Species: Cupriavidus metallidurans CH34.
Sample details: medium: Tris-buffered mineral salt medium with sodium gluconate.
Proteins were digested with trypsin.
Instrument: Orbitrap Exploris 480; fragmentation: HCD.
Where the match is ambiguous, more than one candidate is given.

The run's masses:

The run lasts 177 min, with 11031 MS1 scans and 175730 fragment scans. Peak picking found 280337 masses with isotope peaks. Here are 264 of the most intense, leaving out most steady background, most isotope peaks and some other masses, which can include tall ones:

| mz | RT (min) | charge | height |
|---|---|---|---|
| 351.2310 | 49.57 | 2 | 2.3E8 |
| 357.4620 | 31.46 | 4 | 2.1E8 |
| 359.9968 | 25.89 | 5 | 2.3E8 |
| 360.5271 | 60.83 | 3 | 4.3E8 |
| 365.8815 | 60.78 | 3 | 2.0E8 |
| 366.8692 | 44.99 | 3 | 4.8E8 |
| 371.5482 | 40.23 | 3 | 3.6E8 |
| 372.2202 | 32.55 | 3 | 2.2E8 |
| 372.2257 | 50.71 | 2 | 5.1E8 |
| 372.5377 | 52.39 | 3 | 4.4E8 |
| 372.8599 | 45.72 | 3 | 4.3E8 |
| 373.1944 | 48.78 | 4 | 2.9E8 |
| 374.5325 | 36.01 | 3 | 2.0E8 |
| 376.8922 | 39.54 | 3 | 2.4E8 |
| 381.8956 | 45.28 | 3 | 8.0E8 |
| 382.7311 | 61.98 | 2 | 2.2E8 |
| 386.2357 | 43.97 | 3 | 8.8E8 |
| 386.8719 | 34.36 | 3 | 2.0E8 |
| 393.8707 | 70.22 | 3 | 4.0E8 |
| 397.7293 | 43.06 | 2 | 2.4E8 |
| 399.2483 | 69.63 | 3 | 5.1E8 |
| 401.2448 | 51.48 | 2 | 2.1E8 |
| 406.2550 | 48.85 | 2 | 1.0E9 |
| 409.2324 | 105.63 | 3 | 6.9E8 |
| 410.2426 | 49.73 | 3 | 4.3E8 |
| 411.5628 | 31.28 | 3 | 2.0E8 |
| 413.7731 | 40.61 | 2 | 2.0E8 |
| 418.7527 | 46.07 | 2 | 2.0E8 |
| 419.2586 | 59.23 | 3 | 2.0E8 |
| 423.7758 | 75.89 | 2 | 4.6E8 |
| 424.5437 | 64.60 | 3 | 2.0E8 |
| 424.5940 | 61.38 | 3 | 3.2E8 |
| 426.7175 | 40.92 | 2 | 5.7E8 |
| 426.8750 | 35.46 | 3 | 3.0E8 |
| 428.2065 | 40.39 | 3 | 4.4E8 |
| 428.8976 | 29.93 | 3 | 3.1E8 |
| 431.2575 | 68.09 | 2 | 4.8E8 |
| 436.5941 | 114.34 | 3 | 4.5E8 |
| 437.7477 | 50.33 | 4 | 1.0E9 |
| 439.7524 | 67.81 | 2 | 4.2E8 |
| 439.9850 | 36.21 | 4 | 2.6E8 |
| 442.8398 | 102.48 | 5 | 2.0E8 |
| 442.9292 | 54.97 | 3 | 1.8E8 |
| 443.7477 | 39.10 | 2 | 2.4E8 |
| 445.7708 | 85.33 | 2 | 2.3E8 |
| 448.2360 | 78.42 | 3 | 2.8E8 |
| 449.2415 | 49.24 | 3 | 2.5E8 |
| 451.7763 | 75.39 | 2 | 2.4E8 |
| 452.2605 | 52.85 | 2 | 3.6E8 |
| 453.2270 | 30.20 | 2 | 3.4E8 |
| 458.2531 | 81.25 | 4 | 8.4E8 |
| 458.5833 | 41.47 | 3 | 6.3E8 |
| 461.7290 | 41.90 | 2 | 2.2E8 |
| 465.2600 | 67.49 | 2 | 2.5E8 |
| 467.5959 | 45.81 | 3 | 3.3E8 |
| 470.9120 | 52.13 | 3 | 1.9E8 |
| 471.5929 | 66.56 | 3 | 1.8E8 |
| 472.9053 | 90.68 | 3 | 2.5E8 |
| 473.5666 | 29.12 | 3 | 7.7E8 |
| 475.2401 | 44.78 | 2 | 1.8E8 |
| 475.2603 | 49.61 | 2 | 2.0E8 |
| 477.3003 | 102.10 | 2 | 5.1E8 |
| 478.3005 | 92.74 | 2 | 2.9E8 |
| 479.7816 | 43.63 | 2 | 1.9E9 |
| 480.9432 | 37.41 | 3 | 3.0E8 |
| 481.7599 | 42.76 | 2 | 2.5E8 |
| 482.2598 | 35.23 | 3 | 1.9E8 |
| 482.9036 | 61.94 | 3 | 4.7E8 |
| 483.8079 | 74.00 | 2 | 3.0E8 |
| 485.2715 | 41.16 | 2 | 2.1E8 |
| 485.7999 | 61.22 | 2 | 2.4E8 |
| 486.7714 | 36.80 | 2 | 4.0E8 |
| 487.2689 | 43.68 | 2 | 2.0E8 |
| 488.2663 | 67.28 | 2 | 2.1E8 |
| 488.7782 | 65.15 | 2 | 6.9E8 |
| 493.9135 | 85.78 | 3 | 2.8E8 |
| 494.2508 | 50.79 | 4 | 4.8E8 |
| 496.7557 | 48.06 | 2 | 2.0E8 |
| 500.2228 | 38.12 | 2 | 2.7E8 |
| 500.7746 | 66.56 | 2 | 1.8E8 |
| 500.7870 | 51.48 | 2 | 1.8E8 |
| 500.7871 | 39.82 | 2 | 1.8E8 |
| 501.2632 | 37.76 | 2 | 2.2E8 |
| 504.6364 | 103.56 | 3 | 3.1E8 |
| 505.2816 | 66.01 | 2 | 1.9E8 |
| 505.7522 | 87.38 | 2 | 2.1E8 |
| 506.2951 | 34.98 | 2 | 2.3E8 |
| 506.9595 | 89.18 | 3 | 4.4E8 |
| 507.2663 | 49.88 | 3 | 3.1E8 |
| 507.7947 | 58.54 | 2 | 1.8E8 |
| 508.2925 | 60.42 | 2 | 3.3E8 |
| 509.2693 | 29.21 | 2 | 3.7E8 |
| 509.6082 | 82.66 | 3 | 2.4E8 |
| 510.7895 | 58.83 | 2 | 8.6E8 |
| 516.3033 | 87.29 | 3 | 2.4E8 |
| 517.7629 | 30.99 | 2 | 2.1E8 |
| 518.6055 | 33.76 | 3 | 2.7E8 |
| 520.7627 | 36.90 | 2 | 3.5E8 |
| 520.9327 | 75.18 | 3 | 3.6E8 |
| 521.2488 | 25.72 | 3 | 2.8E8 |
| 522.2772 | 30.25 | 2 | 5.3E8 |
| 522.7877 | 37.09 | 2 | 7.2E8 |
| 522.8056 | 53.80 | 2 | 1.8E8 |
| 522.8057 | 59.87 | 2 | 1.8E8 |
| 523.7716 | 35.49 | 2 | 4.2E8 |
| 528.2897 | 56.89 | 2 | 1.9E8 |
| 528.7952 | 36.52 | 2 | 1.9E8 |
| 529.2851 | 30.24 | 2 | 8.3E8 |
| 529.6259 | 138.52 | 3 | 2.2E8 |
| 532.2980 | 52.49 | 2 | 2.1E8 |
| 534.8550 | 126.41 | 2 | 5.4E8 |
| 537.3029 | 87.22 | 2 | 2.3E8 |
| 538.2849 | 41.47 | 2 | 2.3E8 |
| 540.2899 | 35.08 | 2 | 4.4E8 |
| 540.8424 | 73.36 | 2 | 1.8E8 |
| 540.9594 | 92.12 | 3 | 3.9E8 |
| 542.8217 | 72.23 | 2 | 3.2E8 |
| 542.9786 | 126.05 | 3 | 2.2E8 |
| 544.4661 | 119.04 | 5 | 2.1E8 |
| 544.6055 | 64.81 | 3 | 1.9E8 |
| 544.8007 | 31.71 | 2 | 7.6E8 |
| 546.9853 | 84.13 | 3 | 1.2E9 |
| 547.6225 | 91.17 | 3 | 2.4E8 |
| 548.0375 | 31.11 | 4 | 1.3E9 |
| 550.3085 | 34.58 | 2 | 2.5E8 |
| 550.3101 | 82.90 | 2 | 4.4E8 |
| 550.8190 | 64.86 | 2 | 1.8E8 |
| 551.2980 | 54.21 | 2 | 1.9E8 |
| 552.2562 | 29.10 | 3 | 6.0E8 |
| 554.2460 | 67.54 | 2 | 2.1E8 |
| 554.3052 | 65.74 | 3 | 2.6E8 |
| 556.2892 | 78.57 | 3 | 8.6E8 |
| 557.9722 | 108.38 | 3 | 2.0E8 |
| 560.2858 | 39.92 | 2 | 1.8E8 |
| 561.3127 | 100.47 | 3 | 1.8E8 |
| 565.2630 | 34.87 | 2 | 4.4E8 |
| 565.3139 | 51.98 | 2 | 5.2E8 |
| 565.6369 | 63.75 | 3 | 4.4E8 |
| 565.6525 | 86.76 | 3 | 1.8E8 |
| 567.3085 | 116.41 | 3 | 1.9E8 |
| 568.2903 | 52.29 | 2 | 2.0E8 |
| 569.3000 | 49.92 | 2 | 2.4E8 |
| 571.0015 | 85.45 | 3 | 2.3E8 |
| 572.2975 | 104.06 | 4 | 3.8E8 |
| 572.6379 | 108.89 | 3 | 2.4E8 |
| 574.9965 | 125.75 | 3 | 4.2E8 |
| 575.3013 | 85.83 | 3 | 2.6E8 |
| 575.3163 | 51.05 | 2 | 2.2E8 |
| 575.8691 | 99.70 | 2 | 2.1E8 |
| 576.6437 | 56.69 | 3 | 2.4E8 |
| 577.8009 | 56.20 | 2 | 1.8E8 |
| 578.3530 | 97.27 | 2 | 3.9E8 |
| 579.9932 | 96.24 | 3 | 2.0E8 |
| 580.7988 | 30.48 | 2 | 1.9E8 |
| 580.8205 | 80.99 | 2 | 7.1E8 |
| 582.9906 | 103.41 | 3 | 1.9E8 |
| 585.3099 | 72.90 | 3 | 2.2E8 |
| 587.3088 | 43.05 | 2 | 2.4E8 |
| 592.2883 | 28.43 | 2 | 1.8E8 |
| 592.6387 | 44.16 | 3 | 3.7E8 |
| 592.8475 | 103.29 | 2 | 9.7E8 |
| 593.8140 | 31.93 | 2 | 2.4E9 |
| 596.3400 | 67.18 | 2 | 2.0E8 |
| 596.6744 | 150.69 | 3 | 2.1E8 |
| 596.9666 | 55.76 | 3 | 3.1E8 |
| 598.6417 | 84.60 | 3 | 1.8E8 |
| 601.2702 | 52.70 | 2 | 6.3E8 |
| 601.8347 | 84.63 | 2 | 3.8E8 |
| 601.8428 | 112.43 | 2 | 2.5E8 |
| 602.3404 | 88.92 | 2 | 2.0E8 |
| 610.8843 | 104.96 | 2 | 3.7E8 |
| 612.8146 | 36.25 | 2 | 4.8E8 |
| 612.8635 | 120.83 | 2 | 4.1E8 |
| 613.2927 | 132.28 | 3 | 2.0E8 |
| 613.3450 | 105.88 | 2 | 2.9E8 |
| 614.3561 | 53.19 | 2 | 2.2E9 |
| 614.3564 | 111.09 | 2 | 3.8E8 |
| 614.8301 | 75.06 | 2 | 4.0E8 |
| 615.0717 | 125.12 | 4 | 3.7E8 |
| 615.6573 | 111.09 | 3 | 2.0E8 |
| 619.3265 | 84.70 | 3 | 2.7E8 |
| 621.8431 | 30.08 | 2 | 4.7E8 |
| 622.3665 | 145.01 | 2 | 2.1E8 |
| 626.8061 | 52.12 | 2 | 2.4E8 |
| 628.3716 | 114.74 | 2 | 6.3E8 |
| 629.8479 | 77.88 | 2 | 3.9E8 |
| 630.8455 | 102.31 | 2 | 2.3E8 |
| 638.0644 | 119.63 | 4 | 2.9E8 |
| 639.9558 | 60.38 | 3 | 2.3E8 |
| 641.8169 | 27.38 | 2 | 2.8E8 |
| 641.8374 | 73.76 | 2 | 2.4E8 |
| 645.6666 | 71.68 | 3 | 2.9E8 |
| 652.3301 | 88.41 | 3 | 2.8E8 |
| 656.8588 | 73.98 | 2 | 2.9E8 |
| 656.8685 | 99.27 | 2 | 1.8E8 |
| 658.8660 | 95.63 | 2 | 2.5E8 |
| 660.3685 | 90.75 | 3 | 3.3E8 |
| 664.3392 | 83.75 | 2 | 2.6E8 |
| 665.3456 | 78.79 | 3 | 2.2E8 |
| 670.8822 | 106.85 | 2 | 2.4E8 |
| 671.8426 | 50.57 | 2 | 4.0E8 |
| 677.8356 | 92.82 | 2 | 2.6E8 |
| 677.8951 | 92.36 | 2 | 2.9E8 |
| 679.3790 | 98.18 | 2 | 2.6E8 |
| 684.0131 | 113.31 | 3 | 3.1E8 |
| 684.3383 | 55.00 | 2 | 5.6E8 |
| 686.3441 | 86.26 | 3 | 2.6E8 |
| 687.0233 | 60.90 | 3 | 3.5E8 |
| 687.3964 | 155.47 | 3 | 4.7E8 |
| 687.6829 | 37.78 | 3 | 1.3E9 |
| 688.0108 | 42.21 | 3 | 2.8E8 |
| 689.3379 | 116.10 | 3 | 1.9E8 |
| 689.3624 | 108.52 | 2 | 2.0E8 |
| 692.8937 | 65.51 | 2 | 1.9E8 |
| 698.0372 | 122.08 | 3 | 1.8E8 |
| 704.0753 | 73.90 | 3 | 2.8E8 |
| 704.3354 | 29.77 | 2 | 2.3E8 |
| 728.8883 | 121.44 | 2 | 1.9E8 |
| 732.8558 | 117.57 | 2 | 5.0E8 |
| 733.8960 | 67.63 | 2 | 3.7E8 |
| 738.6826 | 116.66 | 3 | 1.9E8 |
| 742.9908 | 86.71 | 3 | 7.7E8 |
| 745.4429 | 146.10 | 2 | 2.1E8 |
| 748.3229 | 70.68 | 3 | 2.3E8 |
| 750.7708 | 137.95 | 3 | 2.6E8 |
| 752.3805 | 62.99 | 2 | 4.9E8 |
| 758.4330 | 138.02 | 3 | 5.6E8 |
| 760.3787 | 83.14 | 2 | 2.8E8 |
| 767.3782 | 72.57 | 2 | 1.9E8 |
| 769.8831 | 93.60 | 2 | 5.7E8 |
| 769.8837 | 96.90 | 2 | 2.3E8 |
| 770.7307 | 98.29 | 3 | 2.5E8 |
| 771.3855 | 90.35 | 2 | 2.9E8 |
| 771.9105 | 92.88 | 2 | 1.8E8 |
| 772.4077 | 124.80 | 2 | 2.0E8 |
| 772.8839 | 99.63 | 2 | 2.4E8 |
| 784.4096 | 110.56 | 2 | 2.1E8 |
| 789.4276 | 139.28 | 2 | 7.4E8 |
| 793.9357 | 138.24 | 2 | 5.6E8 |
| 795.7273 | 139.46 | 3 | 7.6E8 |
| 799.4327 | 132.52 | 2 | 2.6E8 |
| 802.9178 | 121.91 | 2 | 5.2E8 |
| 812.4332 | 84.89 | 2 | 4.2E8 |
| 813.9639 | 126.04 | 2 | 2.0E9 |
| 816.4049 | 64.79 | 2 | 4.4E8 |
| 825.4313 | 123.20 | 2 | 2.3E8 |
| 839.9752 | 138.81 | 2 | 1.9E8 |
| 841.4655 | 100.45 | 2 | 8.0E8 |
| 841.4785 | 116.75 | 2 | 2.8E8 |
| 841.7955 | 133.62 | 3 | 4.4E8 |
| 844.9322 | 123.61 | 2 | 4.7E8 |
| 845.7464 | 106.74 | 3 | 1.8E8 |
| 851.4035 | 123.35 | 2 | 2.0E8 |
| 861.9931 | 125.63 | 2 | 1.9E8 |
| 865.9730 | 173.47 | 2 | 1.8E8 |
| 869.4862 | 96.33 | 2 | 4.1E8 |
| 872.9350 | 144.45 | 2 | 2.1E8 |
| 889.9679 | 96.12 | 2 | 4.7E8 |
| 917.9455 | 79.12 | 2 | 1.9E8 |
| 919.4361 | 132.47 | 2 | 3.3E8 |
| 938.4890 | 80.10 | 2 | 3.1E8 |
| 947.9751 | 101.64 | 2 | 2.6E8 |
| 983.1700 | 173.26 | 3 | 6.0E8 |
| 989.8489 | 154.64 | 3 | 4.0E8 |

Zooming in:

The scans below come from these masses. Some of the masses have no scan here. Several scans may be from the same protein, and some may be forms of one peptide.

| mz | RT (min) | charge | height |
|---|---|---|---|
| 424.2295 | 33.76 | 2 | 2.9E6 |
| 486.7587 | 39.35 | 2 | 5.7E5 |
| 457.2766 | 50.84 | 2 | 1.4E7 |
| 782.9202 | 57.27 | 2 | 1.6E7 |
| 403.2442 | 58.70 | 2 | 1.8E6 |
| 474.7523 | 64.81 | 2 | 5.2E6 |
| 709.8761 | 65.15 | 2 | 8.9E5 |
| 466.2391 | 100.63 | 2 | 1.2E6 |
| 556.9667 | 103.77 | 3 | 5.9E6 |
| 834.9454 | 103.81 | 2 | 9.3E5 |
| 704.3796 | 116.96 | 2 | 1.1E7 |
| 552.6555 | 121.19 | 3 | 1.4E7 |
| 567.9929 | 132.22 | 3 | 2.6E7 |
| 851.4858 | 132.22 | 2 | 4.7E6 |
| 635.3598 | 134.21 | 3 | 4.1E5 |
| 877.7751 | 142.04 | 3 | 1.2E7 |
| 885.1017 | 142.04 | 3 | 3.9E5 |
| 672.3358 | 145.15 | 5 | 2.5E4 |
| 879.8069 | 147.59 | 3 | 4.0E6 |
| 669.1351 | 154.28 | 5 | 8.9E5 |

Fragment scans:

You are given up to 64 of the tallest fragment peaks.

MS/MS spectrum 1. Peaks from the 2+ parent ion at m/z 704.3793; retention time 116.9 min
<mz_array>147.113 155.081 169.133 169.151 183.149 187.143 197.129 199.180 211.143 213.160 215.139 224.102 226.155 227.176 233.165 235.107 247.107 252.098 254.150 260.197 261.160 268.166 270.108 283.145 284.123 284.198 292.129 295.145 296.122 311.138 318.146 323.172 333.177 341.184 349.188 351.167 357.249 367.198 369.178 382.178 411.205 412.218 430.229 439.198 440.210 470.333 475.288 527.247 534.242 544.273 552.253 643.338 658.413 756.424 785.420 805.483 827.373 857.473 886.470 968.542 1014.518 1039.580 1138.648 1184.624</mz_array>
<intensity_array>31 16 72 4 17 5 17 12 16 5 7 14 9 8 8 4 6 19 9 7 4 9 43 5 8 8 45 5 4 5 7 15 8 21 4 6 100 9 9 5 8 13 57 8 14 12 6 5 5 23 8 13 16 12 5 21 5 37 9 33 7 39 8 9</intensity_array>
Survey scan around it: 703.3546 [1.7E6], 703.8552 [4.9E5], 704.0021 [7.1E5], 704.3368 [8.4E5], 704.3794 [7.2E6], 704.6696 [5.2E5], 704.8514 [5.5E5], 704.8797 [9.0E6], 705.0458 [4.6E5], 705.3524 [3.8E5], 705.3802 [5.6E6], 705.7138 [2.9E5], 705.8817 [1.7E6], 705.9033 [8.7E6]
Interpretation: DGPVAYFSTLPIK
Probability correct: 99%
From: Pyrrolidone-carboxylate peptidase (pcp1, Q1LSC3)
Fragment ions:
mz,ion
147.11,y1
252.10,b3-H2O
254.15,internal-GPV
260.20,y2
268.17,internal-PVA
270.11,b3
341.18,a4
351.17,b4-H2O
357.25,y3
369.18,b4
382.18,internal-AYF
412.22,a5
440.21,b5
470.33,y4
658.41,y6
805.48,y7
968.54,y8
1039.58,y9
1138.65,y10

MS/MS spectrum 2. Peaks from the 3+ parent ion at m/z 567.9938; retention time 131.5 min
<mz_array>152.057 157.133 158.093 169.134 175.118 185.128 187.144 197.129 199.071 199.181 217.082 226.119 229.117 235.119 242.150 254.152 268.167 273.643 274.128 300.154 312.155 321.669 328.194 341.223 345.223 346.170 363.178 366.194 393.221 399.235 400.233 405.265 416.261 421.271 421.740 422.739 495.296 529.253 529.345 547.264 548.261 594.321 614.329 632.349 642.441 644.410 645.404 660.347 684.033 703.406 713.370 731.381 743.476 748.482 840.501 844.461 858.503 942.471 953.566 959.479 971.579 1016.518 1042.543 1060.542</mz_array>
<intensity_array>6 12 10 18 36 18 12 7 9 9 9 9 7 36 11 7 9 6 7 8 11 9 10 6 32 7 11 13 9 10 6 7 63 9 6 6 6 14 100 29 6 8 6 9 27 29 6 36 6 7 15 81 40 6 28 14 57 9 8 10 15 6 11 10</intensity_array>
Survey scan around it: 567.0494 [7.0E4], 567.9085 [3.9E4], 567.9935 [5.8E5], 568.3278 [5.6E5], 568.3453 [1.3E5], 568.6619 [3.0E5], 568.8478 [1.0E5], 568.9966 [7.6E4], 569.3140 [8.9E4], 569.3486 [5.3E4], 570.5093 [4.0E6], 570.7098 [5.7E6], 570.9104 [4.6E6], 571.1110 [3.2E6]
Interpretation: HPGAPSLALDTLIAGLR
Probability correct: 99%
From: Pyrrolidone-carboxylate peptidase (pcp1, Q1LSC3)
Fragment ions:
mz,ion
157.13,internal-LA-CO
158.09,y1-NH3
175.12,y1
185.13,internal-LA
199.07,internal-DT-H2O
217.08,internal-DT
226.12,internal-PGA
229.12,internal-LD
235.12,b2
242.15,internal-IAG
274.13,b3-H2O
300.15,internal-ALD
321.67,b7-H2O 2+
328.19,y3-NH3
345.22,y3
363.18,b4
366.19,b8 2+
399.24,y4-NH3
416.26,y4
422.74,b9 2+
529.25,b6-H2O
529.35,y5
547.26,b6
632.35,a7
660.35,b7
713.37,b8-H2O
731.38,b8
743.48,y7
840.50,y8-H2O
844.46,b9
858.50,y8
953.57,y9-H2O
959.48,b10
971.58,y9
1042.54,b11-H2O
1060.54,b11

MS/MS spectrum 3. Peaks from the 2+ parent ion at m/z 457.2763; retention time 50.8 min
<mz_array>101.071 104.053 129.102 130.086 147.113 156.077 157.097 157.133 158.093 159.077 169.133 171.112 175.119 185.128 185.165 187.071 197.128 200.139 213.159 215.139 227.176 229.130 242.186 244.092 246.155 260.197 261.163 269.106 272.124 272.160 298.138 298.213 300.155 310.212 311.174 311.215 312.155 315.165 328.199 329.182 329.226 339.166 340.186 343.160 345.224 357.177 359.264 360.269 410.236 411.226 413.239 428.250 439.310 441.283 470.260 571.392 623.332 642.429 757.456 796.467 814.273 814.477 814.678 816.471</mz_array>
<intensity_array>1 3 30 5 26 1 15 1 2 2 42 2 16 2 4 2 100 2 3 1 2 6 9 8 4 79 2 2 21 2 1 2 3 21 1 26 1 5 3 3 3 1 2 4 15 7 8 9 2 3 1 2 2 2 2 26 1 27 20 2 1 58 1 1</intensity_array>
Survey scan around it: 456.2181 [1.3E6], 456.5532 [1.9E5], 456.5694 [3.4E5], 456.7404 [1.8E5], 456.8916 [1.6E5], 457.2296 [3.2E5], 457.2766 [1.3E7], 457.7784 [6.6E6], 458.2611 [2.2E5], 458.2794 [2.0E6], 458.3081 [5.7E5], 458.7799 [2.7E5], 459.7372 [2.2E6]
Interpretation: VGDALIVAR
Probability correct: 99%
From: Pyrrolidone-carboxylate peptidase (pcp1, Q1LSC3)
Fragment ions:
mz,ion
129.10,a2
157.10,b2
158.09,y1-NH3
175.12,y1
229.13,y2-NH3
244.09,internal-GDA
246.16,y2
272.12,b3
298.21,internal-ALI
300.16,internal-DAL
315.17,a4
328.20,y3-NH3
343.16,b4
345.22,y3
357.18,internal-GDAL
413.24,internal-DALI
441.28,y4-NH3
571.39,y5
642.43,y6
757.46,y7
796.47,y8-H2O
814.48,y8

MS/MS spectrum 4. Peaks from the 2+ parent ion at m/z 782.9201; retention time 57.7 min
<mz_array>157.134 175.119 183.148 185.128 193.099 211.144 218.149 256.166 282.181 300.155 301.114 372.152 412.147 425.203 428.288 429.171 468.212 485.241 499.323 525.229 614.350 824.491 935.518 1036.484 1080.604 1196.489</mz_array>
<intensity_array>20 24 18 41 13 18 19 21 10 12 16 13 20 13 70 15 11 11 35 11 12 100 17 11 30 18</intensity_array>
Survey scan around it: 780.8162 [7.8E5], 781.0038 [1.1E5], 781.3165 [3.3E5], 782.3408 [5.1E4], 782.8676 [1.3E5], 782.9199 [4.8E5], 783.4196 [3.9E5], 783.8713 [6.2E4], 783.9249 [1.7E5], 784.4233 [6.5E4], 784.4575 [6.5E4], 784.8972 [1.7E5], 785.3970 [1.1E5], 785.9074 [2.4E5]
Interpretation: IADNAGAQPIDAPIAK
Probability correct: 99%
From: Pyrrolidone-carboxylate peptidase (pcp1, Q1LSC3)
Fragment ions:
mz,ion
157.13,a2
183.15,internal-PI-CO
185.13,b2
211.14,internal-PI
218.15,y2
282.18,internal-API
300.16,b3
301.11,internal-ADN
372.15,internal-ADNA
428.29,y4
468.21,b5-NH3
499.32,y5
525.23,b6-NH3
614.35,y6
824.49,y8
935.52,y9-NH3
1080.60,y11

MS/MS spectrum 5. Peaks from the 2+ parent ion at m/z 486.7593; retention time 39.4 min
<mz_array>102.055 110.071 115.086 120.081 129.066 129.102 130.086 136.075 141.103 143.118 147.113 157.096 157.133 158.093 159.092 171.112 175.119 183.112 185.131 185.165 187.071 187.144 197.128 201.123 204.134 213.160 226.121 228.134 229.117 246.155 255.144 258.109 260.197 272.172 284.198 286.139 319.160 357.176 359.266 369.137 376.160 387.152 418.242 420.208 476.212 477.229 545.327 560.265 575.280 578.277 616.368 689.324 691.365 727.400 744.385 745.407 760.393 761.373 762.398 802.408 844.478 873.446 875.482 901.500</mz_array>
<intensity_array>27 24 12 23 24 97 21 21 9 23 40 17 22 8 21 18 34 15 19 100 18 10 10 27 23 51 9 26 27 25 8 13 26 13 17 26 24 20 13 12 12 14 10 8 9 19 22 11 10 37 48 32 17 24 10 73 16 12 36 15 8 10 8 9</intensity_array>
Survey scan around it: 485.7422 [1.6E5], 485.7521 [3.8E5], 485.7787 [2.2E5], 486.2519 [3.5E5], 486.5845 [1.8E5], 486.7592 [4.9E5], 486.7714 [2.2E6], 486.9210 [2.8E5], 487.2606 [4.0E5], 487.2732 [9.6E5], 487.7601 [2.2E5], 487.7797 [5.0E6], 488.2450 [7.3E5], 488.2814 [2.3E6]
Interpretation: VAINVDDAR
Probability correct: 90%
From: Pyrrolidone-carboxylate peptidase (pcp1, Q1LSC3)
Fragment ions:
mz,ion
143.12,a2
158.09,y1-NH3
171.11,b2
175.12,y1
246.16,y2
284.20,b3
476.21,y4
575.28,y5
689.32,y6
802.41,y7
873.45,y8
Looks chimeric with: AGVEAGEVIK, 2+, precursor 486.77. Ions: b2 129.07, y1 147.11, b3 228.13, y2 260.20, b4 357.18, y3 359.27, y5 545.33, y6 616.37, y7 745.41, y8 844.48, y9 901.50

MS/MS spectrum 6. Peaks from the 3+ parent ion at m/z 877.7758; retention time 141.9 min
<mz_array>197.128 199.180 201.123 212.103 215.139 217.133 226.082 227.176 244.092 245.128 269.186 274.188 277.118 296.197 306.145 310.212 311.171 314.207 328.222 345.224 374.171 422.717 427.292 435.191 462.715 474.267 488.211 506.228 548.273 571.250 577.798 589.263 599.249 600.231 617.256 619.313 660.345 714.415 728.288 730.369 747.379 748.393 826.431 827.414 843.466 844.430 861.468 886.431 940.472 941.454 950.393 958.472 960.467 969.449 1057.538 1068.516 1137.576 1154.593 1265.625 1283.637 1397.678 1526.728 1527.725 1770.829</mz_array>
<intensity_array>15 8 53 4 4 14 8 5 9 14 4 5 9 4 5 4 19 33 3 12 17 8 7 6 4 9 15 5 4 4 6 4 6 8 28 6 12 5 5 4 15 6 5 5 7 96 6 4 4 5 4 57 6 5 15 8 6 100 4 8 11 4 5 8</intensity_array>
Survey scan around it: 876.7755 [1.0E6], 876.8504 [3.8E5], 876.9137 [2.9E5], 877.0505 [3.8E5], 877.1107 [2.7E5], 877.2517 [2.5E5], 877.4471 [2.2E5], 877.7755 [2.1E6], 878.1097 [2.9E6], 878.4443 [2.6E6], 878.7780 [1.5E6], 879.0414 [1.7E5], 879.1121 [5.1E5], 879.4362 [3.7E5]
Interpretation: TVLLTGFEPFENEPVNPSWEAVR
Probability correct: 99%
From: Pyrrolidone-carboxylate peptidase (pcp1, Q1LSC3)
Fragment ions:
mz,ion
197.13,internal-PV
199.18,internal-LL-CO
201.12,b2
212.10,internal-NP
215.14,internal-LT
217.13,internal-PF-CO
226.08,internal-EN-H2O
227.18,internal-LL
244.09,internal-EN
245.13,internal-PF
274.19,y2
277.12,internal-FE
296.20,b3-H2O
306.15,internal-TGF
310.21,internal-LLT-H2O
311.17,internal-PVN
314.21,b3
328.22,internal-LLT
345.22,y3
374.17,internal-FEP
422.72,y7 2+
427.29,b4
474.27,y4
488.21,internal-PFEN
571.25,internal-PSWEA
577.80,y10 2+
617.26,internal-PFENE
660.35,y5
714.42,b7-H2O
747.38,y6
843.47,b8-H2O
844.43,y7
861.47,b8
940.47,y8-H2O
941.45,y8-NH3
958.47,y8
1057.54,y9
1137.58,y10-NH3
1154.59,y10
1265.63,y22 2+
1283.64,y11
1397.68,y12
1526.73,y13
1527.73,y13 M+1
1770.83,y15

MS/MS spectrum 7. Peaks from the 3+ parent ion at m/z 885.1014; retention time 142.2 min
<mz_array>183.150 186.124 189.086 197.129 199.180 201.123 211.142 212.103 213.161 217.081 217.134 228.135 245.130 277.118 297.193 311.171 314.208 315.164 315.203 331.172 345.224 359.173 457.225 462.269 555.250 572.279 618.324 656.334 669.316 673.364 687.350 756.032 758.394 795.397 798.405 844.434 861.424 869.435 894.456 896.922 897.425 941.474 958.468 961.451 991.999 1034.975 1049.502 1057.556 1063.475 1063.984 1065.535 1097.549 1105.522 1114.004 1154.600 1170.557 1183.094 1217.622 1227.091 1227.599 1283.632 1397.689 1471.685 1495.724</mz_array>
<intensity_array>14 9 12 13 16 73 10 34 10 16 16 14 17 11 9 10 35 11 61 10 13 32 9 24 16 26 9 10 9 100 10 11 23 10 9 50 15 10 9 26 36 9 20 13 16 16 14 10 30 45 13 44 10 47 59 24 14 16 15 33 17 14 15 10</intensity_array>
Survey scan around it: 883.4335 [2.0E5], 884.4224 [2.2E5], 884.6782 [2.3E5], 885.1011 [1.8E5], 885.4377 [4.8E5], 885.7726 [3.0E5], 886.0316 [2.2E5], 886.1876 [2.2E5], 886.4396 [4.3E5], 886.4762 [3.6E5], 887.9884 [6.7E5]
Compared with scan 6, this peptide measures about 21.98 Da heavier. Recurring here: that scan's b3, y3, y7, y8, y9, y10, y11 and y12.
Interpretation: TVLLTGFEPFENEPVNPSWEAVR + a sodium ion in place of a proton (+21.982 Da) (site open)
Probability correct: 90%
From: Pyrrolidone-carboxylate peptidase (pcp1, Q1LSC3)
Fragment ions:
mz,ion
201.12,b2
311.17,internal-PVN
314.21,b3
345.22,y3
844.43,y7
896.92,y15 2+
897.43,y15 2+ M+1
958.47,y8
961.45,y16 2+
1034.98,y17 2+
1057.56,y9
1063.48,y18 2+
1063.98,y18 2+ M+1
1114.00,y19 2+
1154.60,y10
1170.56,y20 2+
1227.09,y21 2+
1227.60,y21 2+ M+1
1283.63,y11
1397.69,y12

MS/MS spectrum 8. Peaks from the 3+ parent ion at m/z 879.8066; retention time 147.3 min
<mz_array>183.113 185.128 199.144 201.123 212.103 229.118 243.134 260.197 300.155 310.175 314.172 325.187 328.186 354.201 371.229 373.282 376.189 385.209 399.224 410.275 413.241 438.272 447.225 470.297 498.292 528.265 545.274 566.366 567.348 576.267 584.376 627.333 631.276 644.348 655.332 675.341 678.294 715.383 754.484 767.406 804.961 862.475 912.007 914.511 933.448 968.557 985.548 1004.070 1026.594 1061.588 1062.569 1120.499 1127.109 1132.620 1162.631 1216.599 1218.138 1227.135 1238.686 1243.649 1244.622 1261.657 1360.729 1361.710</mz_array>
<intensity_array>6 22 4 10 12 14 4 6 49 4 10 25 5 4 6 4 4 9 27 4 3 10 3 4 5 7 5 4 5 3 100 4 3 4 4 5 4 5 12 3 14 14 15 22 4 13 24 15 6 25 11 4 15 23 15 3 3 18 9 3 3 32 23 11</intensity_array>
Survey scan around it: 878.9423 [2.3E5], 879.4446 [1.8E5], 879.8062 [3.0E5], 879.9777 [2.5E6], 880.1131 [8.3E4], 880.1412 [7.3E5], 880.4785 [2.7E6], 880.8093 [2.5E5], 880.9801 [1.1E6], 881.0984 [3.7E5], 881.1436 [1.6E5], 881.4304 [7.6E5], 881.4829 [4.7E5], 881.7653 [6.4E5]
Interpretation: AIEAMDALVDTLRPDVVIAVGQAGGR
Probability correct: 99%
From: Pyrrolidone-carboxylate peptidase (pcp1, Q1LSC3)
Fragment ions:
mz,ion
185.13,b2
300.16,internal-DAL
314.17,b3
328.19,internal-LVD
385.21,b4
399.22,internal-DALV
545.27,y6
631.28,b6
644.35,y7
715.38,y8
804.96,y16 2+
862.48,y17 2+
912.01,y18 2+
968.56,y19 2+
1004.07,y20 2+
1026.59,y11
1061.59,y21 2+
1127.11,y22 2+
1162.63,y23 2+
1218.14,y24-H2O 2+
1227.14,y24 2+
1238.69,y13

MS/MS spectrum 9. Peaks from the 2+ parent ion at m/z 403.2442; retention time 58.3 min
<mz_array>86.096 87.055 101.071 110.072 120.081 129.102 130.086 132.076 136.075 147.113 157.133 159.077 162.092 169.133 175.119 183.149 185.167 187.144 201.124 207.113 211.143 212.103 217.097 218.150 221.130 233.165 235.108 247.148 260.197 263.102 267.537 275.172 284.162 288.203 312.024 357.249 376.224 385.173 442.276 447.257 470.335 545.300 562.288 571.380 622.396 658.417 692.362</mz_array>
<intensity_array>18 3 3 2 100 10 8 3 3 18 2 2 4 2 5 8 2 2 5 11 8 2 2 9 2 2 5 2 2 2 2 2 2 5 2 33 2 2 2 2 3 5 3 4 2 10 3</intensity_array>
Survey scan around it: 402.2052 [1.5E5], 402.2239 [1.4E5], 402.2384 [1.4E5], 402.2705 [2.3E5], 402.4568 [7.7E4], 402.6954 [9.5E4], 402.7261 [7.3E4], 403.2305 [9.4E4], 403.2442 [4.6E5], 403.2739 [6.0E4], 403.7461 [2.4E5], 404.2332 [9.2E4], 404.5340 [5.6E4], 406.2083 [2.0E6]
Compared with scan 1, this peptide measures about 602.27 Da lighter. Shared peaks include that scan's y1, y2, y3, y4 and y6.
Interpretation: FSTLPIK
Probability correct: 99%
From: Pyrrolidone-carboxylate peptidase (pcp1, Q1LSC3)
Fragment ions:
mz,ion
86.10,imm. L/I
120.08,imm. F
129.10,y1-H2O
130.09,y1-NH3
147.11,y1
183.15,internal-LP-CO
207.11,a2
211.14,internal-LP
217.10,b2-H2O
235.11,b2
260.20,y2
357.25,y3
470.34,y4
571.38,y5
658.42,y6

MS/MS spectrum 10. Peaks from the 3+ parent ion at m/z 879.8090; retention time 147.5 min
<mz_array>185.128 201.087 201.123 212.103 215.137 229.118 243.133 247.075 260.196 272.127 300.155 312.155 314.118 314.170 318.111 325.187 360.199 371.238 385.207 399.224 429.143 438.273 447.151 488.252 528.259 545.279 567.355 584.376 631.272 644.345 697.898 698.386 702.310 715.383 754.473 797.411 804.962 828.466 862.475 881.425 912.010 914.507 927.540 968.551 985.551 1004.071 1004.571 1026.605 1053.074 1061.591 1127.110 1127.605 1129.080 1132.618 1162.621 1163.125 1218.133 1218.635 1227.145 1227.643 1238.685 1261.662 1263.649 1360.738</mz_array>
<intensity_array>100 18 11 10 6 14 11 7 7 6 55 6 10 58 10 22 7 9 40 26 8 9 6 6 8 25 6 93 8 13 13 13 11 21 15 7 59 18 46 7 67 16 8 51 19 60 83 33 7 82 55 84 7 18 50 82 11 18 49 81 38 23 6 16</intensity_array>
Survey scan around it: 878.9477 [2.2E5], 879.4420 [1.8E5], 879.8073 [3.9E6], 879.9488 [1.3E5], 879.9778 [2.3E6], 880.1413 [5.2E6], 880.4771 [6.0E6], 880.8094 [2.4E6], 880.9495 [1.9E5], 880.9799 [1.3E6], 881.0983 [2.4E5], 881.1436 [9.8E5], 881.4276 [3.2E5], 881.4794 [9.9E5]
The same precursor as scan 8 and at about the same time. Recurring here: that scan's y17 2+, y18 2+, y19 2+, y20 2+, y21 2+, y22 2+, y23 2+ and y24 2+.
Interpretation: AIEAMDALVDTLRPDVVIAVGQAGGR
Probability correct: 99%
From: Pyrrolidone-carboxylate peptidase (pcp1, Q1LSC3)
Fragment ions:
mz,ion
185.13,b2
201.09,internal-EA
215.14,internal-TL
243.13,internal-IE
247.08,internal-MD
300.16,internal-DAL
312.16,internal-PDV
314.17,b3
318.11,internal-AMD
360.20,y4
371.24,internal-TLR
385.21,b4
399.22,internal-DALV
447.15,internal-EAMD
488.25,y5
545.28,y6
631.27,b6
644.35,y7
697.90,y14 2+
702.31,b7
715.38,y8
804.96,y16 2+
828.47,y9
862.48,y17 2+
912.01,y18 2+
927.54,y10
968.55,y19 2+
1004.07,y20 2+
1004.57,y20 2+ M+1
1026.61,y11
1053.07,y21-NH3 2+
1061.59,y21 2+
1127.11,y22 2+
1127.61,y22 2+ M+1
1162.62,y23 2+
1163.13,y23 2+ M+1
1218.13,y24-H2O 2+
1218.64,y24-NH3 2+
1227.15,y24 2+
1227.64,y24 2+ M+1
1238.69,y13

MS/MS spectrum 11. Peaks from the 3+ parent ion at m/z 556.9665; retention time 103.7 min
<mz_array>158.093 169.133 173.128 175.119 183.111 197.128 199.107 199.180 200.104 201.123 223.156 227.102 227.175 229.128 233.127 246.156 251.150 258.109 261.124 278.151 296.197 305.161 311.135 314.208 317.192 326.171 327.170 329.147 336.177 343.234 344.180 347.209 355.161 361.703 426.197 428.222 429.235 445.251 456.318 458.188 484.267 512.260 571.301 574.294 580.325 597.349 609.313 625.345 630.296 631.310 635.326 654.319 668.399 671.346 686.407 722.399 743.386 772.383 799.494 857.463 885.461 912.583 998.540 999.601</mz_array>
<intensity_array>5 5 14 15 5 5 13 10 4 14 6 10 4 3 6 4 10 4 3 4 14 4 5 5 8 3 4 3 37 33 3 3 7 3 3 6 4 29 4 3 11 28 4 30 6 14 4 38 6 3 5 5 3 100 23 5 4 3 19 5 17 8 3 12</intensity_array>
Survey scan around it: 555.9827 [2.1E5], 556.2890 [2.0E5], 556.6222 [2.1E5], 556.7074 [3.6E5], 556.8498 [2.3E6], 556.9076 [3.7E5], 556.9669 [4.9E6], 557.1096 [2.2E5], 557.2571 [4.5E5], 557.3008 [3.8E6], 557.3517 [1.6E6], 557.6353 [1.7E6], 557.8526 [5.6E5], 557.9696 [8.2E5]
Interpretation: GGFIHIPYLPEQAAR
Probability correct: 99%
From: Pyrrolidone-carboxylate peptidase (pcp1, Q1LSC3)
Fragment ions:
mz,ion
158.09,y1-NH3
175.12,y1
199.11,internal-PE-CO
200.10,internal-QA
223.16,internal-IH-CO
227.10,internal-PE
229.13,y2-NH3
233.13,internal-PY-CO
246.16,y2
251.15,internal-IH
258.11,internal-EQ
261.12,internal-PY
311.14,internal-EQA-H2O
317.19,y3
327.17,y6-H2O 2+
329.15,internal-EQA
336.18,y6 2+
355.16,internal-PEQ
361.70,b7 2+
426.20,internal-PEQA
428.22,y4-NH3
445.25,y4
484.27,a5
512.26,b5
574.29,y5
597.35,a6
625.35,b6
654.32,y6-NH3
671.35,y6
722.40,b7
857.46,a8
885.46,b8
998.54,b9

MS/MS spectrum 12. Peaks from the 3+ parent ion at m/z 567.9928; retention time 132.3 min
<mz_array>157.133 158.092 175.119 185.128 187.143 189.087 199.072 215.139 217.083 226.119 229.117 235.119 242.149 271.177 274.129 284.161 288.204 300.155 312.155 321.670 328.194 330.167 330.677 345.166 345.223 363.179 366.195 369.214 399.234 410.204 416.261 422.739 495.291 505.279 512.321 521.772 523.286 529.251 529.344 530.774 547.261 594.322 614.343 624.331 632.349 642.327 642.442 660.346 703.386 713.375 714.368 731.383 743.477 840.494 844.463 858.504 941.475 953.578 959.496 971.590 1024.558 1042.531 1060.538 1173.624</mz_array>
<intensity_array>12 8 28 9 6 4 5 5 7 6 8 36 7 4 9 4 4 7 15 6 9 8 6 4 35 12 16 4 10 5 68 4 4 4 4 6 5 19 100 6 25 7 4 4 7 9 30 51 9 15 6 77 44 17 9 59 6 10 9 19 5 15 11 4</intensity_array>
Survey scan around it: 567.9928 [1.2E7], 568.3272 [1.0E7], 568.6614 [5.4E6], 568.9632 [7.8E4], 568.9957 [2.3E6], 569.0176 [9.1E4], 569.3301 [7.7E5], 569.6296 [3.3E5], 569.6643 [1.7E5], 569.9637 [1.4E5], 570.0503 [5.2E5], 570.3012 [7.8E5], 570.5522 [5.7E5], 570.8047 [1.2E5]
The same precursor as scan 2. Shared peaks include scan 2's b11, y1, y3, y4, y5, y7, y8 and y9.
Interpretation: HPGAPSLALDTLIAGLR
Probability correct: 99%
From: Pyrrolidone-carboxylate peptidase (pcp1, Q1LSC3)
Fragment ions:
mz,ion
157.13,internal-LA-CO
158.09,y1-NH3
175.12,y1
185.13,internal-LA
187.14,internal-TL-CO
189.09,internal-DT-CO
199.07,internal-DT-H2O
215.14,internal-TL
217.08,internal-DT
226.12,internal-PGA
229.12,internal-LD
235.12,b2
242.15,internal-IAG
271.18,y2-NH3
274.13,b3-H2O
288.20,y2
300.16,internal-ALD
312.16,internal-LDT-H2O
321.67,b7-H2O 2+
328.19,y3-NH3
330.17,internal-LDT
330.68,b7 2+
345.17,b4-H2O
345.22,y3
363.18,b4
366.20,b8 2+
369.21,internal-APSL
399.23,y4-NH3
410.20,internal-PGAPS
416.26,y4
422.74,b9 2+
512.32,y5-NH3
521.77,b11-H2O 2+
523.29,internal-PGAPSL
529.25,b6-H2O
529.34,y5
530.77,b11 2+
547.26,b6
632.35,a7
660.35,b7
703.39,a8
713.38,b8-H2O
731.38,b8
743.48,y7
840.49,y8-H2O
844.46,b9
858.50,y8
941.48,b10-H2O
953.58,y9-H2O
959.50,b10
971.59,y9
1042.53,b11-H2O
1060.54,b11
1173.62,b12

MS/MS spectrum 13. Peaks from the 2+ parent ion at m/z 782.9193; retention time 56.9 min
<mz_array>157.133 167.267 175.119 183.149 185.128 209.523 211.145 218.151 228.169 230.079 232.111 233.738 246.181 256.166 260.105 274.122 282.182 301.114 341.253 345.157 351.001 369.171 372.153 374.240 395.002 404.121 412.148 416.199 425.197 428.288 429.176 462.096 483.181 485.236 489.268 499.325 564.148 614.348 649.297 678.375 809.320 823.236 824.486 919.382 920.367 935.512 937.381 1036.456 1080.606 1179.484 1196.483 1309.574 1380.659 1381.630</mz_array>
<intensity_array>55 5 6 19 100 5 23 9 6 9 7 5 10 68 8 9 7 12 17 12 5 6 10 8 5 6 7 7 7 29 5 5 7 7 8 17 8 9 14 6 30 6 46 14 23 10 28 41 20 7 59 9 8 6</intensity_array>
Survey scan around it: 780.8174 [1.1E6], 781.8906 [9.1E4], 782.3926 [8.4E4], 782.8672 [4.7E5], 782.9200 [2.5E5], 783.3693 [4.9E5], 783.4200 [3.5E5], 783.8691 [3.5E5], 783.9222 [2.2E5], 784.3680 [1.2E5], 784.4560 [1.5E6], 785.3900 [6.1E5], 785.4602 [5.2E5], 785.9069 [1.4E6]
Same precursor as scan 4. Recurring here: that scan's b2, y2, y4, y5, y6, y8 and y11.
Interpretation: IADNAGAQPIDAPIAK
Probability correct: 90%
From: Pyrrolidone-carboxylate peptidase (pcp1, Q1LSC3)
Fragment ions:
mz,ion
157.13,a2
185.13,b2
218.15,y2
282.18,internal-API
301.11,internal-ADN
372.15,internal-ADNA
428.29,y4
485.24,b5
499.33,y5
614.35,y6
824.49,y8
935.51,y9-NH3
1080.61,y11
Looks chimeric with: LAAIC(+57.02)VQC(+57.02)C(+57.02)DQVK, 2+, precursor 782.87. Ions: y2 246.18, b3 256.17, y3 374.24, y4 489.27, y5 649.30, y8 1036.46, y9 1196.48, y10 1309.57

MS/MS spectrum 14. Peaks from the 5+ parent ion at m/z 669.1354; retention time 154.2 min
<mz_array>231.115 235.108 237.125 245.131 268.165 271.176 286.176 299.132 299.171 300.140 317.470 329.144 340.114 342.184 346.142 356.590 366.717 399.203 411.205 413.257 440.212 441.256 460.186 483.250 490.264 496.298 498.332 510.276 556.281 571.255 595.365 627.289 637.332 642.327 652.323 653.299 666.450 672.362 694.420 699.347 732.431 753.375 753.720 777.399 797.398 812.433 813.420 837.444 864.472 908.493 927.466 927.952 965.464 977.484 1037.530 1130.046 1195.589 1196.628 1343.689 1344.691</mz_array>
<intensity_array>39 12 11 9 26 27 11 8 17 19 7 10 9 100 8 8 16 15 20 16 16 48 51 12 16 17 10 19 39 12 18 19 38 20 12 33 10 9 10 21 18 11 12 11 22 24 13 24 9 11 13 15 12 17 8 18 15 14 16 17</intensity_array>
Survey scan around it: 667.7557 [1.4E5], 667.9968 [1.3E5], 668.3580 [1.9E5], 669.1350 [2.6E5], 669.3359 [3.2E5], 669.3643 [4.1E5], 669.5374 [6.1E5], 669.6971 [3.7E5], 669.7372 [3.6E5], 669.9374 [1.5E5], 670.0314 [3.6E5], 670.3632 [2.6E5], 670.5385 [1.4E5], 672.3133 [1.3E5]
Interpretation: AAGVPAMVSQTAGTFVC(+57.02)NHVFYGLMHVLAHR
Probability correct: 90%
From: Pyrrolidone-carboxylate peptidase (pcp1, Q1LSC3)
Fragment ions:
mz,ion
271.18,a4
299.17,b4
366.72,y6 2+
496.30,y4
595.37,y5
672.36,y11 2+
732.43,y6
753.38,y19 3+
927.47,y15 2+
1196.63,y10
1343.69,y11
1344.69,y11 M+1
Looks chimeric with: ATILVDVVSAEASIFSGQAK, 3+, precursor 669.36. Ions: b3 286.18, y5 490.26, y6 637.33, y8 837.44, y10 1037.53, y12 1195.59

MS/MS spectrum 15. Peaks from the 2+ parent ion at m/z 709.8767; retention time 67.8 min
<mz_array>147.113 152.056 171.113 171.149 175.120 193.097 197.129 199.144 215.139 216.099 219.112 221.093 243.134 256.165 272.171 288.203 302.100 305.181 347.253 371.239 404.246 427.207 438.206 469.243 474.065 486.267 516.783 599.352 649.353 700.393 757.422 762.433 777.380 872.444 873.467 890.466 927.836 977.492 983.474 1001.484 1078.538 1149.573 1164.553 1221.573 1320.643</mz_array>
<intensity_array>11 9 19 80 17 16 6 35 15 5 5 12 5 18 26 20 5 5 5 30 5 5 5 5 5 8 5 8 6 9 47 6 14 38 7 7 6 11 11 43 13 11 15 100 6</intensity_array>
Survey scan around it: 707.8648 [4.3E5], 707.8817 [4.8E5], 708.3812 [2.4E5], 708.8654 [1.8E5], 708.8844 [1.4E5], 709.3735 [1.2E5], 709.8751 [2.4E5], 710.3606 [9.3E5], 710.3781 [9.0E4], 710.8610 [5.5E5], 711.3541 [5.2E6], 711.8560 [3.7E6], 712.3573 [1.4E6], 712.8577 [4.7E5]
Interpretation: VAVATSLSTDADIR
Probability correct: 99%
From: Pyrrolidone-carboxylate peptidase (pcp1, Q1LSC3)
Fragment ions:
mz,ion
171.11,b2
175.12,y1
288.20,y2
302.10,internal-DAD
777.38,y7
872.44,y8-H2O
890.47,y8
977.49,y9
1078.54,y10
1149.57,y11
Looks chimeric with: VVGYEDGTLDVPR, 2+, precursor 710.36. Ions: b2 199.14, b3 256.17, y2 272.17, y3 371.24, y4 486.27, y5 599.35, y7 757.42, y10 1164.55, y11 1221.57, y12 1320.64

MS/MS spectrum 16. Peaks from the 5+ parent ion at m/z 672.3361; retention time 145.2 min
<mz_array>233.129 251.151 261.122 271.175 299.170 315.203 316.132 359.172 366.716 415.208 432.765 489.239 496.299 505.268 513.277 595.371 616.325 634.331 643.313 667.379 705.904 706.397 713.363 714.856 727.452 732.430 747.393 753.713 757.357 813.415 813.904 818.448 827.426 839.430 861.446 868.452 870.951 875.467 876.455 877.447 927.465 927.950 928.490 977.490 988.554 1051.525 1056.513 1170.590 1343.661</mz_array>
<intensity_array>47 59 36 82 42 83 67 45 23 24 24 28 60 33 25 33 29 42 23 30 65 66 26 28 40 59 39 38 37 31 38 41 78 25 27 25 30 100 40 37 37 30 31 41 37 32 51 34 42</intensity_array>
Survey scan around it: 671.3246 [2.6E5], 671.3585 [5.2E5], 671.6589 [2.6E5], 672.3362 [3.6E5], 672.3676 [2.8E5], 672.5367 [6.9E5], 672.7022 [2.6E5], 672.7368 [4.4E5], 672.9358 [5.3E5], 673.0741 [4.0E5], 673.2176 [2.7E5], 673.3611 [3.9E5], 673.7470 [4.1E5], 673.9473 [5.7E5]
Against scan 14, the neutral mass is about 16.00 Da heavier. Recurring here: scan 14's b4, y4, y5, y6, y6 2+ and y15 2+.
Interpretation: AAGVPAM(+15.99)VSQTAGTFVC(+57.02)NHVFYGLMHVLAHR
Probability correct: 60%
From: Pyrrolidone-carboxylate peptidase (pcp1, Q1LSC3), if the peptide is right
Fragment ions:
mz,ion
299.17,b4
366.72,y6 2+
496.30,y4
595.37,y5
713.36,b8
732.43,y6
927.47,y15 2+
Looks chimeric with: AKAEQALNVTLGAIMDAVAK, 3+, precursor 672.04. Ions: b3 271.18, y8 818.45, y9 875.47, y10 988.55

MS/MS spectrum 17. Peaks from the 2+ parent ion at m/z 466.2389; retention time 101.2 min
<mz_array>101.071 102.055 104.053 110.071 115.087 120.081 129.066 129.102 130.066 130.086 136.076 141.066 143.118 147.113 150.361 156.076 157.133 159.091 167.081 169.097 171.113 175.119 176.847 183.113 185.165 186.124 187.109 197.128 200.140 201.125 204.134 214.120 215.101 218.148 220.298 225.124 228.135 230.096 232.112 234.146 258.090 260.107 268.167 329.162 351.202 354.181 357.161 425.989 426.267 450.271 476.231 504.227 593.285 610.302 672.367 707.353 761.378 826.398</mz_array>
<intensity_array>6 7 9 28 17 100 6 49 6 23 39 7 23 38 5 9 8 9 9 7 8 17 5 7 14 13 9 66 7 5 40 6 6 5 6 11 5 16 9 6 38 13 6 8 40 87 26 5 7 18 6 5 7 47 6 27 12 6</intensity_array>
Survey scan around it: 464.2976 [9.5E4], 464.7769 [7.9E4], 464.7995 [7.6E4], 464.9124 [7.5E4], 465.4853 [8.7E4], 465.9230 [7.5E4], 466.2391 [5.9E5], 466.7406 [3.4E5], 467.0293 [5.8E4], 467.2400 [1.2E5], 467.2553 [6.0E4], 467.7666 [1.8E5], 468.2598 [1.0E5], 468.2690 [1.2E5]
Interpretation: (-17.03)-QLPC(+57.02)VFGK
Probability correct: 99%
From: Pyrrolidone-carboxylate peptidase (pcp1, Q1LSC3)
Fragment ions:
mz,ion
101.07,imm. Q
120.08,imm. F
129.10,y1-H2O
130.09,y1-NH3
147.11,y1
186.12,y2-H2O
187.11,y2-NH3
197.13,a2
204.13,y2
225.12,b2
230.10,internal-PC(+57.02)-CO
232.11,internal-C(+57.02)V-CO
258.09,internal-PC(+57.02)
260.11,internal-C(+57.02)V
351.20,y3
354.18,y6 2+
357.16,internal-PC(+57.02)V
450.27,y4
504.23,internal-PC(+57.02)VF
610.30,y5
707.35,y6

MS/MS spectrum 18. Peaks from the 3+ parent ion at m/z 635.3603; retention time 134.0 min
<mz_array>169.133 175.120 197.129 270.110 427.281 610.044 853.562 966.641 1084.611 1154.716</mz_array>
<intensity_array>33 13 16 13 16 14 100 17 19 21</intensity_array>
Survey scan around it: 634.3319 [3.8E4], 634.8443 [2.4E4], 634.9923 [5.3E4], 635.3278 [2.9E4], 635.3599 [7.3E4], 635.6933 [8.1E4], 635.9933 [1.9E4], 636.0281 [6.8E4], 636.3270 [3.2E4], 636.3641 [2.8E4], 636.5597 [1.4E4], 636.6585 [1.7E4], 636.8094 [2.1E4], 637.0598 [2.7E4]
Interpretation: DGPVAYFSTLPIK(+57.02)AIVR
Probability correct: 35%
From: Pyrrolidone-carboxylate peptidase (pcp1, Q1LSC3), if the peptide is right
Fragment ions:
mz,ion
169.13,internal-PV-CO
175.12,y1
197.13,internal-PV
270.11,b3
427.28,y7 2+
853.56,y7
966.64,y8
1154.72,y10

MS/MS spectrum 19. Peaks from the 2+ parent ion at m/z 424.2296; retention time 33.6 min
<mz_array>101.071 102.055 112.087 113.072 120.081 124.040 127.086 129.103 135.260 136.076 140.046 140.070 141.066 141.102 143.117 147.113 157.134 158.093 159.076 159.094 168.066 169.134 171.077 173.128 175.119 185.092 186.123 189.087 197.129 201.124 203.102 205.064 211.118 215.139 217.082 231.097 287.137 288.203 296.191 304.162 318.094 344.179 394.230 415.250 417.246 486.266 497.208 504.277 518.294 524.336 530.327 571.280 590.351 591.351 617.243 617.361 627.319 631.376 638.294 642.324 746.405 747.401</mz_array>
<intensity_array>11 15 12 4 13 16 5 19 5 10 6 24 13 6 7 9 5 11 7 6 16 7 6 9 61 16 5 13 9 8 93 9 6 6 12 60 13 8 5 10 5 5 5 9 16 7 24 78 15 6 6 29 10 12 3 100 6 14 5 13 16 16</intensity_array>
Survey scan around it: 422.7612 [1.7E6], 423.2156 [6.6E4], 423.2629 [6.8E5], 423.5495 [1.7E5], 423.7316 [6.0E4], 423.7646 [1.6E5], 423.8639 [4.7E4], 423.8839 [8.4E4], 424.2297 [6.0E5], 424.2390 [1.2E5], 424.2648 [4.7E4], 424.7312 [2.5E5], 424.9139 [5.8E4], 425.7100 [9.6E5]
Interpretation: TELSIER
Probability correct: 90%
From: Pyrrolidone-carboxylate peptidase (pcp1, Q1LSC3)
Fragment ions:
mz,ion
102.06,imm. E
112.09,imm. R-NH3
158.09,y1-NH3
173.13,internal-LS-CO
175.12,y1
201.12,internal-LS
203.10,a2
231.10,b2
287.14,y2-NH3
304.16,y2
344.18,b3
417.25,y3
486.27,y4-H2O
504.28,y4
617.36,y5
746.41,y6

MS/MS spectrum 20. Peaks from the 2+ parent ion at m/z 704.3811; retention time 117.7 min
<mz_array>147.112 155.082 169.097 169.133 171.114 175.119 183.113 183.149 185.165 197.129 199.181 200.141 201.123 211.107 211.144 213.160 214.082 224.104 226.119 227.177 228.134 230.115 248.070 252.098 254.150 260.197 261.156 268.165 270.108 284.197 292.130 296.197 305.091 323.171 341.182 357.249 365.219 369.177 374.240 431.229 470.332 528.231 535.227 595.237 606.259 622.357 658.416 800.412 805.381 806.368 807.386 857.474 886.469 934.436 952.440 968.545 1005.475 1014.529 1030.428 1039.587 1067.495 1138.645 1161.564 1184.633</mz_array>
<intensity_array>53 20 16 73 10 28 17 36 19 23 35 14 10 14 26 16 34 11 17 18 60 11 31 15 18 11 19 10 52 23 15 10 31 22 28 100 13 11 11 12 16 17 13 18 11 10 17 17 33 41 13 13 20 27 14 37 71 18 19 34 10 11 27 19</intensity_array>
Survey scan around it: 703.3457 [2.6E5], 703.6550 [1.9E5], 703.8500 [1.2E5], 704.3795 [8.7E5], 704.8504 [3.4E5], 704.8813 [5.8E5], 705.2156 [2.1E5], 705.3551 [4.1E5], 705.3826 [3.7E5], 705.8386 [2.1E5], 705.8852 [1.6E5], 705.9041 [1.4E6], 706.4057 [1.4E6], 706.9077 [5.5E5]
Same precursor as scan 1. Recurring here: that scan's y1, y2, y3, y4, y6, y8, y9 and y10.
Interpretation: DGPVAYFSTLPIK
Probability correct: 99%
From: Pyrrolidone-carboxylate peptidase (pcp1, Q1LSC3)
Fragment ions:
mz,ion
147.11,y1
252.10,b3-H2O
254.15,internal-GPV
260.20,y2
268.17,internal-PVA
270.11,b3
341.18,a4
357.25,y3
369.18,b4
431.23,internal-PVAY
470.33,y4
658.42,y6
968.55,y8
1039.59,y9
1138.65,y10

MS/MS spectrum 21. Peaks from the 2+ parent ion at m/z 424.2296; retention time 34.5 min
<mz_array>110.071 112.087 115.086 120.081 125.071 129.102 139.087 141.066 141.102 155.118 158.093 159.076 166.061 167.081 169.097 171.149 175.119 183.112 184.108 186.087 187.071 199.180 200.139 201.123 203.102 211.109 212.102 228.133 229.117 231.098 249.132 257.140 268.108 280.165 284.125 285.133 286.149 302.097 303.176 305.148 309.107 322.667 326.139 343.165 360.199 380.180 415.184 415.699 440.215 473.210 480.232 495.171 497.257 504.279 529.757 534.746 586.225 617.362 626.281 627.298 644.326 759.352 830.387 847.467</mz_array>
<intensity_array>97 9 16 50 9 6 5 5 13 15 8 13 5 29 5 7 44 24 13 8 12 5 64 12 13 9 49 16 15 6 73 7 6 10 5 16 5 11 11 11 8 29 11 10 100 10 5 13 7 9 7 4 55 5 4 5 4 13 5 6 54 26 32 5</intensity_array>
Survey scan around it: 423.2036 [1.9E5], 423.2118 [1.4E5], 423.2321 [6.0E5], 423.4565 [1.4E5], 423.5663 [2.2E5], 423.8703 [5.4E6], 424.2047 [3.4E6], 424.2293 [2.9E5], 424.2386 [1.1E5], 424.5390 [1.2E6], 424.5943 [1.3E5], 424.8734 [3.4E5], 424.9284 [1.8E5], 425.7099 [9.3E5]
Interpretation: no peptide assigned

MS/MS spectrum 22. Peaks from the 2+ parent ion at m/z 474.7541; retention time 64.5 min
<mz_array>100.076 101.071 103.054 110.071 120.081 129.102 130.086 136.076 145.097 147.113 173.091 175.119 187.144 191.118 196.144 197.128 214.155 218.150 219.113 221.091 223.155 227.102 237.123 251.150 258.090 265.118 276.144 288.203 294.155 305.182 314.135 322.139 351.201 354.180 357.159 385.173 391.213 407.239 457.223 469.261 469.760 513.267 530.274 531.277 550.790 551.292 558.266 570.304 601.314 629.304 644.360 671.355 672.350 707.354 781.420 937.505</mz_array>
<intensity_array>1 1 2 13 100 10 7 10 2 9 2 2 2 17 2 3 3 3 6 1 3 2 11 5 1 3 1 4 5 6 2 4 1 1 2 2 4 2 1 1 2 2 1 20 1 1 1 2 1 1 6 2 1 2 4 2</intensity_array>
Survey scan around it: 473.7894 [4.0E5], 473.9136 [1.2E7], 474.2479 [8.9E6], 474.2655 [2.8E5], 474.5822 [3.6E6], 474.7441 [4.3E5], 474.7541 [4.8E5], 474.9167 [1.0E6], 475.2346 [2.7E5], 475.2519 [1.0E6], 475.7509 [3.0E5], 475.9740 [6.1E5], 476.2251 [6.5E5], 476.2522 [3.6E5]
Compared with scan 17, the neutral mass is about 17.03 Da heavier. Recurring here: that scan's y1, y3, y6 and y6 2+.
Interpretation: QLPC(+57.02)VFGK
Probability correct: 70%
From: Pyrrolidone-carboxylate peptidase (pcp1, Q1LSC3), if the peptide is right
Fragment ions:
mz,ion
101.07,a1
120.08,imm. F
129.10,y1-H2O
130.09,y1-NH3
147.11,y1
214.16,a2
258.09,internal-PC(+57.02)
351.20,y3
354.18,y6 2+
357.16,internal-PC(+57.02)V
707.35,y6
Looks chimeric with: FATYGVHLPESAK, 3+, precursor 473.91. Ions: y2 218.15, b2 219.11, y3 305.18, y5 531.28, y6 644.36, y7 781.42, y9 937.51

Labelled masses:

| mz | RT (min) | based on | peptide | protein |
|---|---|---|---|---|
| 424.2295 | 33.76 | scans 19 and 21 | TELSIER | pcp1 |
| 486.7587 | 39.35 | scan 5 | VAINVDDAR | pcp1 |
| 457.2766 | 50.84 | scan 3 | VGDALIVAR | pcp1 |
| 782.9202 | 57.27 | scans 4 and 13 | IADNAGAQPIDAPIAK | pcp1 |
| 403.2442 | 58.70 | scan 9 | FSTLPIK | pcp1 |
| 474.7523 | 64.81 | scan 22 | QLPC(+57.02)VFGK (uncertain) | pcp1, if the peptide is right |
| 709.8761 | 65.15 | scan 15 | VAVATSLSTDADIR | pcp1 |
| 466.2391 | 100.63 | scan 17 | (-17.03)-QLPC(+57.02)VFGK | pcp1 |
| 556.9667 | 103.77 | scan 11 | GGFIHIPYLPEQAAR | pcp1 |
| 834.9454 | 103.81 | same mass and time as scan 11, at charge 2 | GGFIHIPYLPEQAAR | pcp1 |
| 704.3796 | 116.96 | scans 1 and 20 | DGPVAYFSTLPIK | pcp1 |
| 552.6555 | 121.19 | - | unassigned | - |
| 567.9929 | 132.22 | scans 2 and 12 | HPGAPSLALDTLIAGLR | pcp1 |
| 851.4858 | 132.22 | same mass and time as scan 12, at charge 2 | HPGAPSLALDTLIAGLR | pcp1 |
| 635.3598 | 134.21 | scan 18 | DGPVAYFSTLPIK(+57.02)AIVR (only a guess) | pcp1, if the peptide is right |
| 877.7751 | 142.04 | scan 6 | TVLLTGFEPFENEPVNPSWEAVR | pcp1 |
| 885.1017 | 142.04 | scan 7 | TVLLTGFEPFENEPVNPSWEAVR and a sodium ion in place of a proton (+21.982 Da), position not fixed by the fragments | pcp1 |
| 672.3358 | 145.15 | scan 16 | AAGVPAM(+15.99)VSQTAGTFVC(+57.02)NHVFYGLMHVLAHR (uncertain) | pcp1, if the peptide is right |
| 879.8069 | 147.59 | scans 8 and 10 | AIEAMDALVDTLRPDVVIAVGQAGGR | pcp1 |
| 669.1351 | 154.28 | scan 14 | AAGVPAMVSQTAGTFVC(+57.02)NHVFYGLMHVLAHR | pcp1 |

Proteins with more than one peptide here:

- Scans 1, 2, 3, 4, 5, 6, 7, 8, 9, 10, 11, 12, 13, 14, 15, 17, 19 and 20: 13 peptides of Pyrrolidone-carboxylate peptidase (pcp1, Q1LSC3). These scans cover residues 5-27, 34-121, 129-159 and 170-215 of its 222 residues. Scans 16, 18 and 22 may belong here too.